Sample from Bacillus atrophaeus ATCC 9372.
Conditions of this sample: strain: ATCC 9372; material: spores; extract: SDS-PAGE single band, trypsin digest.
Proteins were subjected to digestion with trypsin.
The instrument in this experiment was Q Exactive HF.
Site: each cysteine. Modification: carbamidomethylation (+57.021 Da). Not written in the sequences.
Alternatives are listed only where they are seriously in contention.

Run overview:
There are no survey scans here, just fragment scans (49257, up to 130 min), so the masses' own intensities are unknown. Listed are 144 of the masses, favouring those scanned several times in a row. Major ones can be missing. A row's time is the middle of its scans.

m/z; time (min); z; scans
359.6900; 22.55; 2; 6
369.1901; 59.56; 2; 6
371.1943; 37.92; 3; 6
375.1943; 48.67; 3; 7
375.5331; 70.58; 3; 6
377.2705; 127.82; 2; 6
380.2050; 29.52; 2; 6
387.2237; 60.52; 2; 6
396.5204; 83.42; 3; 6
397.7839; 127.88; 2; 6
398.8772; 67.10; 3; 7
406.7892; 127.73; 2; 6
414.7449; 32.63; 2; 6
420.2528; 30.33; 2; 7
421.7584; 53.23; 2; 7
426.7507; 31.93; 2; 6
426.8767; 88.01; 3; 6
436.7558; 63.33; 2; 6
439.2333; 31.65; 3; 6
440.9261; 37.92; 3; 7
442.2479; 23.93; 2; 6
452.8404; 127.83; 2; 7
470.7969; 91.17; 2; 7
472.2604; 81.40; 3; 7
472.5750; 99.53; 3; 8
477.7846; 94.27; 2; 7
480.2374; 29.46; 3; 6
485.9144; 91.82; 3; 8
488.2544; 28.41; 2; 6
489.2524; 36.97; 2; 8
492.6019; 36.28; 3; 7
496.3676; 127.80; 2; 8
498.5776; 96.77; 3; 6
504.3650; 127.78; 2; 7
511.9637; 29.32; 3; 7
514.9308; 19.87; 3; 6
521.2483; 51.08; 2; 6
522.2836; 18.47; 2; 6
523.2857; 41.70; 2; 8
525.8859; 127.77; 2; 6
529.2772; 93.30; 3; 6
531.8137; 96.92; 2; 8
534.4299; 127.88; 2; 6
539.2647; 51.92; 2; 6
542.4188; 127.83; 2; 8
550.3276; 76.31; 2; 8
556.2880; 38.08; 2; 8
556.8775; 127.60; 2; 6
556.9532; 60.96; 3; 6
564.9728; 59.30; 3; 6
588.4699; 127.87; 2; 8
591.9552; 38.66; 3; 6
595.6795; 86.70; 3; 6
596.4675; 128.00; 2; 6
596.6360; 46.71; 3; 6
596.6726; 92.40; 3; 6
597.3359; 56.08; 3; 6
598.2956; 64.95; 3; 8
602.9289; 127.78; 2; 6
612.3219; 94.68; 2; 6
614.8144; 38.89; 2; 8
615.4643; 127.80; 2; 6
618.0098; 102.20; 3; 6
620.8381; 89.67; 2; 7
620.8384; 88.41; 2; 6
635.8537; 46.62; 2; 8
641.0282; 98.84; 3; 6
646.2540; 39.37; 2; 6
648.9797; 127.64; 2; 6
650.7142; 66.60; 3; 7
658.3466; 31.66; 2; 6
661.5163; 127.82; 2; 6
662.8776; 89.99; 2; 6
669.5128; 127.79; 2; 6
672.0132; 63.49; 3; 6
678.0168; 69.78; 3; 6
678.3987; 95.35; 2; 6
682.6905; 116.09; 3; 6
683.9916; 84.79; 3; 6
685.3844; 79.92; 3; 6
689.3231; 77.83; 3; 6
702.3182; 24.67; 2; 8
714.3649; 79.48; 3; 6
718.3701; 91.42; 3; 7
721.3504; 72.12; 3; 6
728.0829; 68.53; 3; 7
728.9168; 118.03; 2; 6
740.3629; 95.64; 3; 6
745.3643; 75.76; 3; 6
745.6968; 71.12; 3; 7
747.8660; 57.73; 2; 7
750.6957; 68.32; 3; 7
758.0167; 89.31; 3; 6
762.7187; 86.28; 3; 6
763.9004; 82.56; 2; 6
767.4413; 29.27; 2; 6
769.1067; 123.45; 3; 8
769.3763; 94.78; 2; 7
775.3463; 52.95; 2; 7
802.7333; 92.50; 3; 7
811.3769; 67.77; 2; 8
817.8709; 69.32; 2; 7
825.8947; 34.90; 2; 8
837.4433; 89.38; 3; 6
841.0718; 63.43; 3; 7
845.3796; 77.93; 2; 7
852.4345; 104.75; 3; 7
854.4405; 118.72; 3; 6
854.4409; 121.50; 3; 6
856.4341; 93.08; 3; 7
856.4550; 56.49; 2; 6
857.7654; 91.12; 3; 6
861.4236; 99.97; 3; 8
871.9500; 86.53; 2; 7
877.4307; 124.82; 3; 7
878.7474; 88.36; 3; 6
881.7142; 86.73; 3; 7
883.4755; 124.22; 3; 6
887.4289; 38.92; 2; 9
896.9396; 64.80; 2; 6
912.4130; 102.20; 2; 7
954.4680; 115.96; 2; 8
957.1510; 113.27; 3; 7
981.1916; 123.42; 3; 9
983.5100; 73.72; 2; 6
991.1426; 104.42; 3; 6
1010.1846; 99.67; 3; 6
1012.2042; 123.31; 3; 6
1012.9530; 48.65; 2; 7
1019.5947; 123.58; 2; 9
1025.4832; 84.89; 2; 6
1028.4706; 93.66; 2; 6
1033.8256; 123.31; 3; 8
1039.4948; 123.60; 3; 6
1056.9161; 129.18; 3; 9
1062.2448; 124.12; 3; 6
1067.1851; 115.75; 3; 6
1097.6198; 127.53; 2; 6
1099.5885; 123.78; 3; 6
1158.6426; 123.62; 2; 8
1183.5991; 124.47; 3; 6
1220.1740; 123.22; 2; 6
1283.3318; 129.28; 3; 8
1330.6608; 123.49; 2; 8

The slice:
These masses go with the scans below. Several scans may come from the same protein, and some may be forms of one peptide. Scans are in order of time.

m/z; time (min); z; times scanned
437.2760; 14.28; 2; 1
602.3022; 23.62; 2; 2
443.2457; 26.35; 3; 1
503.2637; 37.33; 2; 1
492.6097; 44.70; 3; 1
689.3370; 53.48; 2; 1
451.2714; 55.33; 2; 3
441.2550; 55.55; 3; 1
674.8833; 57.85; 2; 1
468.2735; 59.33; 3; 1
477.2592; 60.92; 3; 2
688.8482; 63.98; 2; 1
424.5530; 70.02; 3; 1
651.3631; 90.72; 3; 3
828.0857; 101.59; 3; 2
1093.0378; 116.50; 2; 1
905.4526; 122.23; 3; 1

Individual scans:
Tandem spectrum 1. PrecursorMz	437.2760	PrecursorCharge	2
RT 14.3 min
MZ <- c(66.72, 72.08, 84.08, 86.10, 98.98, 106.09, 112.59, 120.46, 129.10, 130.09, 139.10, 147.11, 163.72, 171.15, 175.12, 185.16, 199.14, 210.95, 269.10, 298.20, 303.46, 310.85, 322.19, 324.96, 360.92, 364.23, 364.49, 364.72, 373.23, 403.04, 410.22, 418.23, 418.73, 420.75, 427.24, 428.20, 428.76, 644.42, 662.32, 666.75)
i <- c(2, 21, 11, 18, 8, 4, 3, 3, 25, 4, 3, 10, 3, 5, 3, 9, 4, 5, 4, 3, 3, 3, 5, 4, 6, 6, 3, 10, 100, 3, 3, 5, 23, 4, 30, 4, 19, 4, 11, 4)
Best candidate: no confident match

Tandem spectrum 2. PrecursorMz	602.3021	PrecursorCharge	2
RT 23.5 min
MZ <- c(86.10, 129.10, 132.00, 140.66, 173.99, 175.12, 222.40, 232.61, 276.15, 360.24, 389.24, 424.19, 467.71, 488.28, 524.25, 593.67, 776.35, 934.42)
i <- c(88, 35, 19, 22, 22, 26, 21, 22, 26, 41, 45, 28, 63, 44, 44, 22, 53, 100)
Best candidate: GVISAADDDKGR
Confidence: 99%
Other candidates: n/a
Annotated peaks: 86.10 = imm. L/I; 129.10 = a2; 175.12 = y1; 360.24 = y3; 424.19 = y8++; 467.71 = y9++; 524.25 = y10++; 776.35 = y7; 934.42 = y9

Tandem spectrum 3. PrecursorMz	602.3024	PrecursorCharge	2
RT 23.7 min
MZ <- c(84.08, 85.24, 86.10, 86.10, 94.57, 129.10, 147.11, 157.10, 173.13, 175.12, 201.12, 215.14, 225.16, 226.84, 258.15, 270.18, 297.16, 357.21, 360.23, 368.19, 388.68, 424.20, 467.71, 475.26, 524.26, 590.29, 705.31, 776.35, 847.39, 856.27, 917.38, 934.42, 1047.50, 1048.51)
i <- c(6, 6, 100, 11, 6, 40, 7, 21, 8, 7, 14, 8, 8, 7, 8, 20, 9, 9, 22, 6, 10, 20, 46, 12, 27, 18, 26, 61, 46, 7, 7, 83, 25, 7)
Same precursor as scan 2 and at about the same time. Shared peaks include scan 2's y1, y3, y7, y8++, y9, y9++ and y10++.
Best candidate: GVISAADDDKGR
Confidence: 99%
Other candidates: n/a
Annotated peaks: 84.08 = imm. K-NH3; 86.10 = imm. L/I; 129.10 = a2; 157.10 = b2; 173.13 = internal IS-CO; 175.12 = y1; 201.12 = internal IS; 270.18 = b3; 357.21 = b4; 360.23 = y3; 388.68 = y7++; 424.20 = y8++; 467.71 = y9++; 475.26 = y4; 524.26 = y10++; 590.29 = y5; 705.31 = y6; 776.35 = y7; 847.39 = y8; 917.38 = y9-NH3; 934.42 = y9; 1047.50 = y10

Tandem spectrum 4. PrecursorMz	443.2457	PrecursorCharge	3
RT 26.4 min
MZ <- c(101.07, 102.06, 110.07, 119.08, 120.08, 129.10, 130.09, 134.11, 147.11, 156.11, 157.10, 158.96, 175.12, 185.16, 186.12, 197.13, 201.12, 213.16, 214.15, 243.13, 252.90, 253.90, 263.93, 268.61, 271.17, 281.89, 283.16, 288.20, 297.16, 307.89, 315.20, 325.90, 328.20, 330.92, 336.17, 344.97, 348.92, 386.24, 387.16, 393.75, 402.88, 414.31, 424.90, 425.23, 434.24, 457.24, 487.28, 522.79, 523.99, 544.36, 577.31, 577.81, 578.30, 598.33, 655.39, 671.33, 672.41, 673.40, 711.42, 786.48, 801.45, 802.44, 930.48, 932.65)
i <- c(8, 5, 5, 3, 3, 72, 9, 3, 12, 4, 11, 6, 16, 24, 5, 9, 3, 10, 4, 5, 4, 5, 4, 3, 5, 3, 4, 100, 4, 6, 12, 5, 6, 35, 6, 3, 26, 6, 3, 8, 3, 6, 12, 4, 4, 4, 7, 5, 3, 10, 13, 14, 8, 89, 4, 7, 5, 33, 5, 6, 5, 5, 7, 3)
Best candidate: GVQLEEGKTAPAK
Confidence: 99%
Other candidates: n/a
Annotated peaks: 101.07 = imm. Q; 102.06 = imm. E; 129.10 = a2; 130.09 = y1-NH3; 147.11 = y1; 157.10 = b2; 201.12 = y2-NH3; 315.20 = y3; 386.24 = y4; 457.24 = y9-NH3++; 487.28 = y5; 577.31 = y11-H2O++; 577.81 = y11-NH3++; 672.41 = y7; 801.45 = y8; 930.48 = y9

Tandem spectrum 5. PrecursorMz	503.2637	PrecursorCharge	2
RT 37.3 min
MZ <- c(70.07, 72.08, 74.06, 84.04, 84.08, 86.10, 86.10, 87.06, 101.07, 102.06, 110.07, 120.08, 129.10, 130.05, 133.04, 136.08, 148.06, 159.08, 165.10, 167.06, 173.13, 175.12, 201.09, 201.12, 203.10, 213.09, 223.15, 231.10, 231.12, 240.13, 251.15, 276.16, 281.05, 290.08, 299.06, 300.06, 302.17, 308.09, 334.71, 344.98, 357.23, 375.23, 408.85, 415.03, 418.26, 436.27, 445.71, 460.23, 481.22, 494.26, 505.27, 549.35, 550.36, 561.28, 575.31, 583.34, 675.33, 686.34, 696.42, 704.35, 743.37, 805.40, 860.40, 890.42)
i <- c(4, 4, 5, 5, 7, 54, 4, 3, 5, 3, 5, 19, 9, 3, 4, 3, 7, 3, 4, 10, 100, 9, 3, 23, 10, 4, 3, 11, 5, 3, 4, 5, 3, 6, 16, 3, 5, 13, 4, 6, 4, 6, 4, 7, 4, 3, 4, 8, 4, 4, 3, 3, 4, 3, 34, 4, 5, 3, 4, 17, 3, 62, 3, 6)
Best candidate: SITEAEVTR
Confidence: 99%
Other candidates: n/a
Annotated peaks: 72.08 = imm. V; 74.06 = imm. T; 84.04 = imm. E-H2O; 86.10 = imm. L/I; 102.06 = imm. E; 173.13 = a2; 175.12 = y1; 201.09 = internal EA; 201.12 = b2; 203.10 = internal TE-CO; 213.09 = internal TE-H2O; 231.10 = internal TE; 276.16 = y2; 302.17 = b3; 357.23 = y3-H2O; 375.23 = y3; 494.26 = parent-H2O++; 575.31 = y5; 686.34 = y6-H2O; 704.35 = y6; 805.40 = y7
Likely interfering peptide: IGKHIFCE, 2+, precursor 502.26. Ions: 148.06 = y1; 308.09 = y2; 436.27 = b4; 549.35 = b5; 696.42 = b6; 890.42 = y7

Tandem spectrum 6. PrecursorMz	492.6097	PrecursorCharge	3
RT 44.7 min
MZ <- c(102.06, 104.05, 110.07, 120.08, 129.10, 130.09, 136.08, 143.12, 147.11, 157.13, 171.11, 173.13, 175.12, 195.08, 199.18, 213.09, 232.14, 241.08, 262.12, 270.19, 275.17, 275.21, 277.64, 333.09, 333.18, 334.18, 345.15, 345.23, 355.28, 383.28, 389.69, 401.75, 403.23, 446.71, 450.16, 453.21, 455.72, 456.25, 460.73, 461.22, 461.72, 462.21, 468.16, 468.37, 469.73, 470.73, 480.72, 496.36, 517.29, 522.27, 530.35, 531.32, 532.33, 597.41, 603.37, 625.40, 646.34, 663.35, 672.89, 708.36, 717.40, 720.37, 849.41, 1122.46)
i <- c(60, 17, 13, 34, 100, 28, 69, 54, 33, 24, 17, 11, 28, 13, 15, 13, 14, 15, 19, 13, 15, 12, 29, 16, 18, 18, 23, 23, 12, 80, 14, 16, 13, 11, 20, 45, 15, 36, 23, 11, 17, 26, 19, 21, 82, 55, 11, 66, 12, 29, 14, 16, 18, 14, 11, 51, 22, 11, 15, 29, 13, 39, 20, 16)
Best candidate: MKKLESIEELQK
Confidence: 90%
Other candidates: n/a
Annotated peaks: 102.06 = imm. E; 104.05 = imm. M; 129.10 = y1-H2O; 130.09 = y1-NH3; 147.11 = y1; 275.17 = y2; 646.34 = y5; 672.89 = y11++; 717.40 = b6

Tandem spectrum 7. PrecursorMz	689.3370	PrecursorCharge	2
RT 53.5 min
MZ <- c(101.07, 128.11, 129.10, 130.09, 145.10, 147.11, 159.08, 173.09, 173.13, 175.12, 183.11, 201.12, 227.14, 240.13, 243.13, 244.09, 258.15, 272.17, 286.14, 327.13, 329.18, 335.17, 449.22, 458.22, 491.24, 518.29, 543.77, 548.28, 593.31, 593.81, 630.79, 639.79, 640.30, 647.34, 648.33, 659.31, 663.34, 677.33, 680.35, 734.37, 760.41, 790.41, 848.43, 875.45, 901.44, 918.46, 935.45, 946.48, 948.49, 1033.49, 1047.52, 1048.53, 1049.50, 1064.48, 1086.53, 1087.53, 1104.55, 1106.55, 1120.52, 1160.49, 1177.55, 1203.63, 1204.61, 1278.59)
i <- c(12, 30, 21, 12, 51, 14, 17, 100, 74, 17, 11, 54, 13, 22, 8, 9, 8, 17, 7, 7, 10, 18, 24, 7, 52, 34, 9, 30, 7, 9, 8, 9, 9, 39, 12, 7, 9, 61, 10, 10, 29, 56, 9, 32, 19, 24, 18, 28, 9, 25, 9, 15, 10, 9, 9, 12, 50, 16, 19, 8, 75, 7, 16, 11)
Best candidate: VTGSDQIEVNGMK
Confidence: 99%
Other candidates: n/a
Annotated peaks: 101.07 = imm. Q; 129.10 = y1-H2O; 130.09 = y1-NH3; 147.11 = y1; 159.08 = internal TG; 173.13 = a2; 183.11 = b2-H2O; 201.12 = b2; 240.13 = b3-H2O; 243.13 = internal IE; 244.09 = internal DQ; 258.15 = b3; 335.17 = y3; 449.22 = y4; 548.28 = y5; 630.79 = y12-H2O++; 639.79 = y12++; 640.30 = y12++ M+1; 659.31 = y6-H2O; 677.33 = y6; 790.41 = y7; 901.44 = y8-NH3; 918.46 = y8; 1033.49 = y9; 1120.52 = y10; 1177.55 = y11; 1278.59 = y12
Likely interfering peptide: TAVGTADLGVSQEK, 2+, precursor 688.36. Ions: 173.09 = b2; 329.18 = b4; 491.24 = y4; 647.34 = y6; 760.41 = y7; 875.45 = y8; 946.48 = y9; 1047.52 = y10; 1104.55 = y11

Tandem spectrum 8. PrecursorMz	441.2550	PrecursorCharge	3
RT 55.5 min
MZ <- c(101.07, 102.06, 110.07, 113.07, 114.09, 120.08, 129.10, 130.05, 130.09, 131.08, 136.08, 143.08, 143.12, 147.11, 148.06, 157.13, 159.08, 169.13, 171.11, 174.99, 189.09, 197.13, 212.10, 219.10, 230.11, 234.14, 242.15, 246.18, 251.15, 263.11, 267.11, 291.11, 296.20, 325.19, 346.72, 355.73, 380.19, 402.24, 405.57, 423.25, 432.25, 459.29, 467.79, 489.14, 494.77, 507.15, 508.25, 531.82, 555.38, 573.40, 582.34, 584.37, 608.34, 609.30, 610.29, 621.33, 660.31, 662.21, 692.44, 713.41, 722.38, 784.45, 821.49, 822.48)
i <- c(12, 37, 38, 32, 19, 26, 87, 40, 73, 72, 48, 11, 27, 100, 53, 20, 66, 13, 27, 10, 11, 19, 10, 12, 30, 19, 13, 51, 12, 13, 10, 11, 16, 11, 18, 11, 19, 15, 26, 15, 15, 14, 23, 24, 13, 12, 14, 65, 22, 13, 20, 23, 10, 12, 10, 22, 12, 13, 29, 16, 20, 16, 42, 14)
Best candidate: ASTGAIEHIPVVK
Confidence: 99%
Other candidates: n/a
Annotated peaks: 102.06 = imm. E; 110.07 = imm. H; 129.10 = y1-H2O; 130.09 = y1-NH3; 131.08 = a2; 147.11 = y1; 159.08 = b2; 212.10 = internal TGA-H2O; 230.11 = internal TGA; 242.15 = internal GAI; 246.18 = y2; 296.20 = internal PVV; 346.72 = y6++; 380.19 = internal IEH; 402.24 = y7-H2O++; 467.79 = y8++; 531.82 = y10++; 555.38 = y5; 582.34 = y11++; 692.44 = y6; 821.49 = y7

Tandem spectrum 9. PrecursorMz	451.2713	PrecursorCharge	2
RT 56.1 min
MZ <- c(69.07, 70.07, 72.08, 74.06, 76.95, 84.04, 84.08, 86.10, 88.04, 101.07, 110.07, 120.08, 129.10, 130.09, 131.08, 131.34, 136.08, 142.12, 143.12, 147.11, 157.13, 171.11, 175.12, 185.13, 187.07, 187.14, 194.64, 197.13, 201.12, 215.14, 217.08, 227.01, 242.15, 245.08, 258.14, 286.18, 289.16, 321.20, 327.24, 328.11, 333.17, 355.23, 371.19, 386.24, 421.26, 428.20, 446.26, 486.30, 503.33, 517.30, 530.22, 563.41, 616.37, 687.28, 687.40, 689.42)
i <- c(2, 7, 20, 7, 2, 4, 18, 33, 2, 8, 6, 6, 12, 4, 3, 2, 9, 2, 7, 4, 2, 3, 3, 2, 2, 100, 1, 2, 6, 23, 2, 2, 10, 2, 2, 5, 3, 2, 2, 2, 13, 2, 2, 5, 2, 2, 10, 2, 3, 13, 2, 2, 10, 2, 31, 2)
Best candidate: TLAVAIGEK
Confidence: 99%
Other candidates: n/a
Annotated peaks: 72.08 = imm. V; 74.06 = a1; 84.04 = imm. E-H2O; 84.08 = imm. K-NH3; 86.10 = imm. L/I; 129.10 = y1-H2O; 130.09 = y1-NH3; 143.12 = internal AV-CO; 147.11 = y1; 157.13 = internal LA-CO; 171.11 = internal AV; 185.13 = internal LA; 187.07 = internal GE; 187.14 = a2; 197.13 = b2-H2O; 215.14 = b2; 242.15 = internal AVA; 258.14 = y2-H2O; 286.18 = b3; 333.17 = y3; 355.23 = internal LAVA; 446.26 = y4; 517.30 = y5; 616.37 = y6; 687.40 = y7

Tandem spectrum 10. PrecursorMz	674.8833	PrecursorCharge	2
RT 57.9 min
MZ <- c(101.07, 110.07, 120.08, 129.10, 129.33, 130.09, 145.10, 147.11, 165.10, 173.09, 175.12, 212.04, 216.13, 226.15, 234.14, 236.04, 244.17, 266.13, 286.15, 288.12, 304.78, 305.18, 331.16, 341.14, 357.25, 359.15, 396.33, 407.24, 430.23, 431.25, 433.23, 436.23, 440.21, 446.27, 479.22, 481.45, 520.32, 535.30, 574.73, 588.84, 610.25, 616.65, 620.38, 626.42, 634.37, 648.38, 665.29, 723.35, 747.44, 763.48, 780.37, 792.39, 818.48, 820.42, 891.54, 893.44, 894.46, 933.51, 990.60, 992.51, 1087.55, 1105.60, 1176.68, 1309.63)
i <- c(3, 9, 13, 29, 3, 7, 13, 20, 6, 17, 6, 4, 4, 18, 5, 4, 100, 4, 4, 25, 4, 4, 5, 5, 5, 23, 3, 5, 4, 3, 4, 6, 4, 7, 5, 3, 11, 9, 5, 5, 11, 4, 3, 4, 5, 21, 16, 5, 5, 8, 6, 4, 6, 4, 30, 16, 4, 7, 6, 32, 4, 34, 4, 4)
Best candidate: TADAVGAHGIVIPK
Confidence: 99%
Other candidates: n/a
Annotated peaks: 110.07 = imm. H; 129.10 = y1-H2O; 130.09 = y1-NH3; 145.10 = a2; 147.11 = y1; 173.09 = b2; 226.15 = y2-H2O; 244.17 = y2; 266.13 = internal GAH; 288.12 = b3; 331.16 = a4; 341.14 = b4-H2O; 357.25 = y3; 359.15 = b4; 407.24 = internal HGIV; 440.21 = b5-H2O; 446.27 = y9++; 588.84 = y12++; 626.42 = y6; 723.35 = b8; 763.48 = y7; 780.37 = b9; 891.54 = y9; 893.44 = b10; 990.60 = y10; 992.51 = b11; 1105.60 = b12; 1176.68 = y12

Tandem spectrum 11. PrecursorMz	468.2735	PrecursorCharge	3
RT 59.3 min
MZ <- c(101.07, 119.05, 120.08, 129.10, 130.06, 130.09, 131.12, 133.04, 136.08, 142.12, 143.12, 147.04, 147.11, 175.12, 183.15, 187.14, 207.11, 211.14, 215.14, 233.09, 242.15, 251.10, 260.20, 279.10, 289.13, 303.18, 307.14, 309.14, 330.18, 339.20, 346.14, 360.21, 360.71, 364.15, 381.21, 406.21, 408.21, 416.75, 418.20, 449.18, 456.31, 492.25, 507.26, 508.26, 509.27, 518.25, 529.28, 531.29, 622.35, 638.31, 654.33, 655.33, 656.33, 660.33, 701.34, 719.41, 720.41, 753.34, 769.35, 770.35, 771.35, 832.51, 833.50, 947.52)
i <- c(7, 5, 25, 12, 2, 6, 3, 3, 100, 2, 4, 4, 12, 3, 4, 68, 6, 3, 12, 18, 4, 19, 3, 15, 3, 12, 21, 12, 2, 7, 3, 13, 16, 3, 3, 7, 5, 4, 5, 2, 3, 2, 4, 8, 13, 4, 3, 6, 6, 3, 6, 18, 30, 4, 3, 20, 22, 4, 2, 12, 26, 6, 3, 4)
Best candidate: TILQDPAAHPVIK
Confidence: 99%
Other candidates: n/a
Annotated peaks: 101.07 = imm. Q; 129.10 = y1-H2O; 130.09 = y1-NH3; 147.11 = y1; 187.14 = a2; 215.14 = b2; 260.20 = y2; 416.75 = y8++; 456.31 = y4; 832.51 = y8
Likely interfering peptide: YDFTVCK, 2+, precursor 466.71. Ions: 279.10 = b2; 307.14 = y2; 406.21 = y3; 507.26 = y4; 654.33 = y5; 769.35 = y6

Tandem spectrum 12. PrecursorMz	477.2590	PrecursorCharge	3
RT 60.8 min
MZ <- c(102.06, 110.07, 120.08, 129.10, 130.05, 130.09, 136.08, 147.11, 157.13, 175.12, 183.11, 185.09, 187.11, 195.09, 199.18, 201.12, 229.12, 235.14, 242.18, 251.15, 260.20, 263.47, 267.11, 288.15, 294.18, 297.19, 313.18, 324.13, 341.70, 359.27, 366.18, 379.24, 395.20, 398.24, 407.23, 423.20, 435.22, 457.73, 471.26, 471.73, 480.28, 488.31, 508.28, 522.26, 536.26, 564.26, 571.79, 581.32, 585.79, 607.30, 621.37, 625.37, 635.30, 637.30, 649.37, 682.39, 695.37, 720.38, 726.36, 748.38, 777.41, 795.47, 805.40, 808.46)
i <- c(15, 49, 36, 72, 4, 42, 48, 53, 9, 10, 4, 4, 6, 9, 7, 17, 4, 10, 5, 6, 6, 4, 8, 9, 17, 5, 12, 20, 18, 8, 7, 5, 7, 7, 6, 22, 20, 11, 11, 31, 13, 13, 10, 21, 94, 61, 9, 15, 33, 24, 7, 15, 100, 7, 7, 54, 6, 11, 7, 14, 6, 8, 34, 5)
Best candidate: RMFEAIGHEVLK
Confidence: 99%
Other candidates: n/a
Annotated peaks: 102.06 = imm. E; 110.07 = imm. H; 120.08 = imm. F; 129.10 = y1-H2O; 130.09 = y1-NH3; 147.11 = y1; 195.09 = internal GH; 201.12 = internal EV-CO; 229.12 = internal EV; 242.18 = y2-H2O; 260.20 = y2; 267.11 = internal HE; 288.15 = b2; 313.18 = y5++; 324.13 = internal GHE; 341.70 = y6++; 359.27 = y3; 366.18 = b6-NH3++; 398.24 = y7++; 423.20 = internal GHEV; 435.22 = b3; 471.26 = parent-H2O+++; 471.73 = b8++; 488.31 = y4; 536.26 = b9++; 564.26 = b4; 585.79 = b10++; 607.30 = a5; 625.37 = y5; 635.30 = b5; 682.39 = y6; 720.38 = a6; 748.38 = b6; 777.41 = a7; 795.47 = y7; 805.40 = b7

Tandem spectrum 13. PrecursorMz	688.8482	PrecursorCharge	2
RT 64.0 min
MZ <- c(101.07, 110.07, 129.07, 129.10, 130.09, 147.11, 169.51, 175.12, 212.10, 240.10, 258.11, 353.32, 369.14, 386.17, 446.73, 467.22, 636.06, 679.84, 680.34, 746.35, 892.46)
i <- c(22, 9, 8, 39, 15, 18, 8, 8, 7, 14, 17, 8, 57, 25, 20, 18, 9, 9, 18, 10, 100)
Best candidate: QEQVPPMYSAVK
Confidence: 90%
Other candidates: n/a
Annotated peaks: 101.07 = a1; 129.10 = y1-H2O; 130.09 = y1-NH3; 147.11 = y1; 240.10 = b2-H2O; 258.11 = b2; 369.14 = b3-NH3; 386.17 = b3; 446.73 = y8++; 467.22 = b4-H2O; 679.84 = parent-H2O++; 892.46 = y8

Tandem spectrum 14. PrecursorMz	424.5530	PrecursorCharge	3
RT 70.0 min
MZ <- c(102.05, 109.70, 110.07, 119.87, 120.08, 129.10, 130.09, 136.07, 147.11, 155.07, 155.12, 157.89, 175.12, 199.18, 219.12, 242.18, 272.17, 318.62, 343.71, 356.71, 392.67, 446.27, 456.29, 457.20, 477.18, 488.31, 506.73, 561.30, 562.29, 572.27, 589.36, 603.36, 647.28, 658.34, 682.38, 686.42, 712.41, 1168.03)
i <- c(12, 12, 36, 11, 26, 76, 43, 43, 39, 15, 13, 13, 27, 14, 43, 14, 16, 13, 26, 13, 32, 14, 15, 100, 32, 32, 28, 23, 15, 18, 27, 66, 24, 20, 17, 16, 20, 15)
Against scan 12, this peptide measures about 158.12 Da lighter. The peaks in common include scan 12's y1, y4 and y6. Moved by the same mass, divided by the ion's charge: that scan's b5 to 477.18 (b4 here), b7 to 647.28 (b6 here), b8++ to 392.67 (b7++ here), b9++ to 457.20 (b8++ here), b10++ to 506.73 (b9++ here).
Best candidate: M(ox)FE(-h2o)AIGHEVLK
Confidence: 85%
Other candidates: something unlisted, probability 15%
Annotated peaks: 102.05 = imm. E; 110.07 = imm. H; 120.08 = imm. F; 129.10 = y1-H2O; 130.09 = y1-NH3; 147.11 = y1; 242.18 = y2-H2O; 392.67 = b7++; 457.20 = b8++; 477.18 = b4; 488.31 = y4; 506.73 = b9++; 647.28 = b6; 682.38 = y6

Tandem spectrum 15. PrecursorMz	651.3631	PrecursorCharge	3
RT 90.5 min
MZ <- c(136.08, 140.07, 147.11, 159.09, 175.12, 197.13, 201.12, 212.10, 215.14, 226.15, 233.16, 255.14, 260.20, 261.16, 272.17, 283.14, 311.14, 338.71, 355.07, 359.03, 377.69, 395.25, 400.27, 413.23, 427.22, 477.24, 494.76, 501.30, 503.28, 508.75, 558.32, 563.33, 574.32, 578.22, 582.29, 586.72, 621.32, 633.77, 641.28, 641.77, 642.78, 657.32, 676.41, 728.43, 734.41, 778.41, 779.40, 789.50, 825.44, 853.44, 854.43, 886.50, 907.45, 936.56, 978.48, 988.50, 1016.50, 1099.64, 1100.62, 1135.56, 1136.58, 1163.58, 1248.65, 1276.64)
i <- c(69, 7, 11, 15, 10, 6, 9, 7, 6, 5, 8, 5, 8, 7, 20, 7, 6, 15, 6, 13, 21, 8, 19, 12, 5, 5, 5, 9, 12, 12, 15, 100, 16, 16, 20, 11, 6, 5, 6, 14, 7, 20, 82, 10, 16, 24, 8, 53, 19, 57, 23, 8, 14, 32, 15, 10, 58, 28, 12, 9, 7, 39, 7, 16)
Best candidate: IEREEPVYFLLYKPR
Confidence: 90%
Other candidates: n/a
Annotated peaks: 136.08 = imm. Y; 175.12 = y1; 197.13 = internal PV; 215.14 = a2; 226.15 = internal KP; 233.16 = internal FL-CO; 255.14 = y2-NH3; 261.16 = internal FL; 272.17 = y2; 283.14 = internal YF-CO; 311.14 = internal YF; 338.71 = y5++; 377.69 = b6++; 395.25 = y6++; 400.27 = y3; 427.22 = b7++; 508.75 = b8++; 563.33 = y4; 582.29 = b9++; 657.32 = b5; 676.41 = y5; 789.50 = y6; 825.44 = a7; 853.44 = b7; 936.56 = y7; 1016.50 = b8; 1099.64 = y8; 1163.58 = b9; 1248.65 = a10; 1276.64 = b10

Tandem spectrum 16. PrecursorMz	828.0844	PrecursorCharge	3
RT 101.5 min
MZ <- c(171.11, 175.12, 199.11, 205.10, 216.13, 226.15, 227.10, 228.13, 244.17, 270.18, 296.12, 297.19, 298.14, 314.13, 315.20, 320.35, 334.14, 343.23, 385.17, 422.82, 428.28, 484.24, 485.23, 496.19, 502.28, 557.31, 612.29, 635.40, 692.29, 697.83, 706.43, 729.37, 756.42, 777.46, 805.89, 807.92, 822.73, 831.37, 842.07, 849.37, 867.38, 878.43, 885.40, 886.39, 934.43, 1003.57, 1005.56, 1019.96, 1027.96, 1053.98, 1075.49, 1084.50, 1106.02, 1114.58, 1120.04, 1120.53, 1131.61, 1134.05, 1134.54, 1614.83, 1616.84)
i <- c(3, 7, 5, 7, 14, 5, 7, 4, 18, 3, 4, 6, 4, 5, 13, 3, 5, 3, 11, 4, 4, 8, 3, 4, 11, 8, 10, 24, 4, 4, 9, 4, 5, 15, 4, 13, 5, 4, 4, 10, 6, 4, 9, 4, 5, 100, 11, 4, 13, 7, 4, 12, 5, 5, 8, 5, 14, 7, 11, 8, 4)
Best candidate: FGESMTTLPSEAVQPEAAPILHR with an M+1 precursor
Confidence: 90%
Other candidates: n/a
Annotated peaks: 171.11 = internal AV; 175.12 = y1; 199.11 = internal PE-CO; 205.10 = b2; 227.10 = internal PE; 228.13 = internal VQ; 296.12 = internal PSE-H2O; 298.14 = internal PEA; 314.13 = internal PSE; 334.14 = b3; 385.17 = internal PSEA; 484.24 = internal PSEAV; 502.28 = y9++; 557.31 = y10-H2O++; 612.29 = internal PSEAVQ; 635.40 = y5; 706.43 = y6; 777.46 = y7; 807.92 = y15++; 849.37 = b8-H2O; 867.38 = b8; 1003.57 = y9; 1114.58 = y10-NH3; 1131.61 = y10; 1614.83 = y15

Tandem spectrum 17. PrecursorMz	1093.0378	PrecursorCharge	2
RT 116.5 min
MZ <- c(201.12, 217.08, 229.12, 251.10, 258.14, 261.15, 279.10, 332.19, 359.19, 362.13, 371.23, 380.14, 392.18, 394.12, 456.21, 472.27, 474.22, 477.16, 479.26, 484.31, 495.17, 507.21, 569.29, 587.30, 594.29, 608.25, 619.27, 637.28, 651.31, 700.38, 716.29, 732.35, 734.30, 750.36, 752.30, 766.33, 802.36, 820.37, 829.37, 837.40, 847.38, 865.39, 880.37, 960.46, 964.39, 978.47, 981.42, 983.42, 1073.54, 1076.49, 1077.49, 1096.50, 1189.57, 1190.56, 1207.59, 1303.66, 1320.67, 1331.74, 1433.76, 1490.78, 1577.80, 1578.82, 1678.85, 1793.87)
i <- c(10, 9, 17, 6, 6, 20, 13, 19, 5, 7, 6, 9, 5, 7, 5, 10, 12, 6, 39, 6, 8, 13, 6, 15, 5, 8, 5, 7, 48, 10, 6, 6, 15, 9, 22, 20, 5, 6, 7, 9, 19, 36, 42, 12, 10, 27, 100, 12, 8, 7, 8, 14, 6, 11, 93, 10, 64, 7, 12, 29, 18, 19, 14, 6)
Best candidate: LDYDTSGLLLLTNDGDFANK
Confidence: 99%
Other candidates: n/a
Annotated peaks: 201.12 = a2; 217.08 = internal DT; 229.12 = b2; 251.10 = internal DY-CO; 258.14 = internal SGL; 261.15 = y2; 279.10 = internal DY; 332.19 = y3; 359.19 = internal TSGL; 362.13 = internal YDT-H2O; 371.23 = internal SGLL; 380.14 = internal YDT; 392.18 = b3; 394.12 = internal DYD; 479.26 = y4; 495.17 = internal DYDT; 507.21 = b4; 594.29 = y5; 608.25 = b5; 651.31 = y6; 734.30 = b7-H2O; 752.30 = b7; 766.33 = y7; 837.40 = a8; 847.38 = b8-H2O; 865.39 = b8; 880.37 = y8; 960.46 = b9-H2O; 978.47 = b9; 981.42 = y9; 1073.54 = b10-H2O; 1076.49 = y10-H2O; 1077.49 = y10-NH3; 1189.57 = y11-H2O; 1190.56 = y11-NH3; 1207.59 = y11; 1320.67 = y12; 1433.76 = y13; 1490.78 = y14; 1577.80 = y15; 1578.82 = y15 M+1; 1678.85 = y16

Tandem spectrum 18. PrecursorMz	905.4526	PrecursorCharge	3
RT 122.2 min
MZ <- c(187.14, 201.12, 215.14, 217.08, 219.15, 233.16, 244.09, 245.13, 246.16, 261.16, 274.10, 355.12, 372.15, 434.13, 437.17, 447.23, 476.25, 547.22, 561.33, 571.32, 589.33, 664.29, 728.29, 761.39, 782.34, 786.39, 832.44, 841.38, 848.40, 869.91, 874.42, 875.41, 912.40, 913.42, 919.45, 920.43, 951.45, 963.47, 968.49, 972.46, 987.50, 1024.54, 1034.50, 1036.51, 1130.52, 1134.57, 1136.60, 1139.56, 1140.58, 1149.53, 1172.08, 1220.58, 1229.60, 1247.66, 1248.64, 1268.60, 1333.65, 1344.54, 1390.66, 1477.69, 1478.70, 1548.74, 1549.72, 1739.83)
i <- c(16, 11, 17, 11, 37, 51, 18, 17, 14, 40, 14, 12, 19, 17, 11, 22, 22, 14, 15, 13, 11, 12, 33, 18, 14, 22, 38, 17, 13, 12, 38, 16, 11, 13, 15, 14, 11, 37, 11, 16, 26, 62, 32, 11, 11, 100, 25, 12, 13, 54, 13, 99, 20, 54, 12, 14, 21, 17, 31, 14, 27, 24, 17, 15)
Best candidate: NEQPFFLVLDELEDPHNLGSIMR with an M+1 precursor
Confidence: 90%
Other candidates: n/a
Annotated peaks: 244.09 = b2; 245.13 = y4-NH3++; 355.12 = b3-NH3; 372.15 = b3; 869.91 = y15++; 919.45 = y16++; 1024.54 = y9; 1139.56 = y10; 1268.60 = y11

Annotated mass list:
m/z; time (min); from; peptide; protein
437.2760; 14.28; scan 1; unknown; -
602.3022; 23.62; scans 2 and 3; GVISAADDDKGR; Pseudouridine synthase (A0ABN3ZA07)
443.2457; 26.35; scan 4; GVQLEEGKTAPAK; Pseudouridine synthase (A0ABN3ZA07)
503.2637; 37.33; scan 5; SITEAEVTR; truB
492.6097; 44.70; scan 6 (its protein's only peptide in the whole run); MKKLESIEELQK; Thiol-disulfide oxidoreductase with thioredoxin domain (A0ABN3ZCP0) (rests on one peptide)
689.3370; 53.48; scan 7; VTGSDQIEVNGMK; Pseudouridine synthase (A0ABN3ZA07)
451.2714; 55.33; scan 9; TLAVAIGEK; truB
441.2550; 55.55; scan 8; ASTGAIEHIPVVK; 23S rRNA methyltransferase (A0ABM5M3K7)
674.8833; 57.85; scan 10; TADAVGAHGIVIPK; 23S rRNA methyltransferase (A0ABM5M3K7)
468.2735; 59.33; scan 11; TILQDPAAHPVIK; Hydrolase (A0ABM5LZZ7)
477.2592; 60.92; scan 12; RMFEAIGHEVLK; Pseudouridine synthase (A0ABN3ZA07)
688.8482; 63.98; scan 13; QEQVPPMYSAVK; truB
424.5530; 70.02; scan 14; M(ox)FE(-h2o)AIGHEVLK; Pseudouridine synthase (A0ABN3ZA07)
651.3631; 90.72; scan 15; IEREEPVYFLLYKPR; Pseudouridine synthase (A0ABN3ZA07)
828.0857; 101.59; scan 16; FGESMTTLPSEAVQPEAAPILHR with an M+1 precursor; Hydrolase (A0ABM5LZZ7)
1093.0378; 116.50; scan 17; LDYDTSGLLLLTNDGDFANK; Pseudouridine synthase (A0ABN3ZA07)
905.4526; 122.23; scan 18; NEQPFFLVLDELEDPHNLGSIMR with an M+1 precursor; 23S rRNA methyltransferase (A0ABM5M3K7)

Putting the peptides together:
- Scans 2, 3, 4, 7, 12, 14, 15 and 17: 7 peptides of Pseudouridine synthase (BATR1942_09460, A0ABN3ZA07). These scans cover residues 42-81, 101-120, 151-163 and 192-203 of its 244 residues.
- Scans 5, 9 and 13: 3 peptides of tRNA pseudouridine synthase B (truB, A0ABN3ZD34). These scans cover residues 95-103, 112-123 and 180-188 of its 309 residues.
- Scans 8, 10 and 18: 3 peptides of 23S rRNA methyltransferase (BATR1942_19090, A0ABM5M3K7). These scans cover residues 94-130 and 143-155 of its 249 residues.
- Scans 11 and 16: 2 peptides of Hydrolase (BATR1942_11890, A0ABM5LZZ7). These scans cover residues 187-199 and 220-242 of its 334 residues.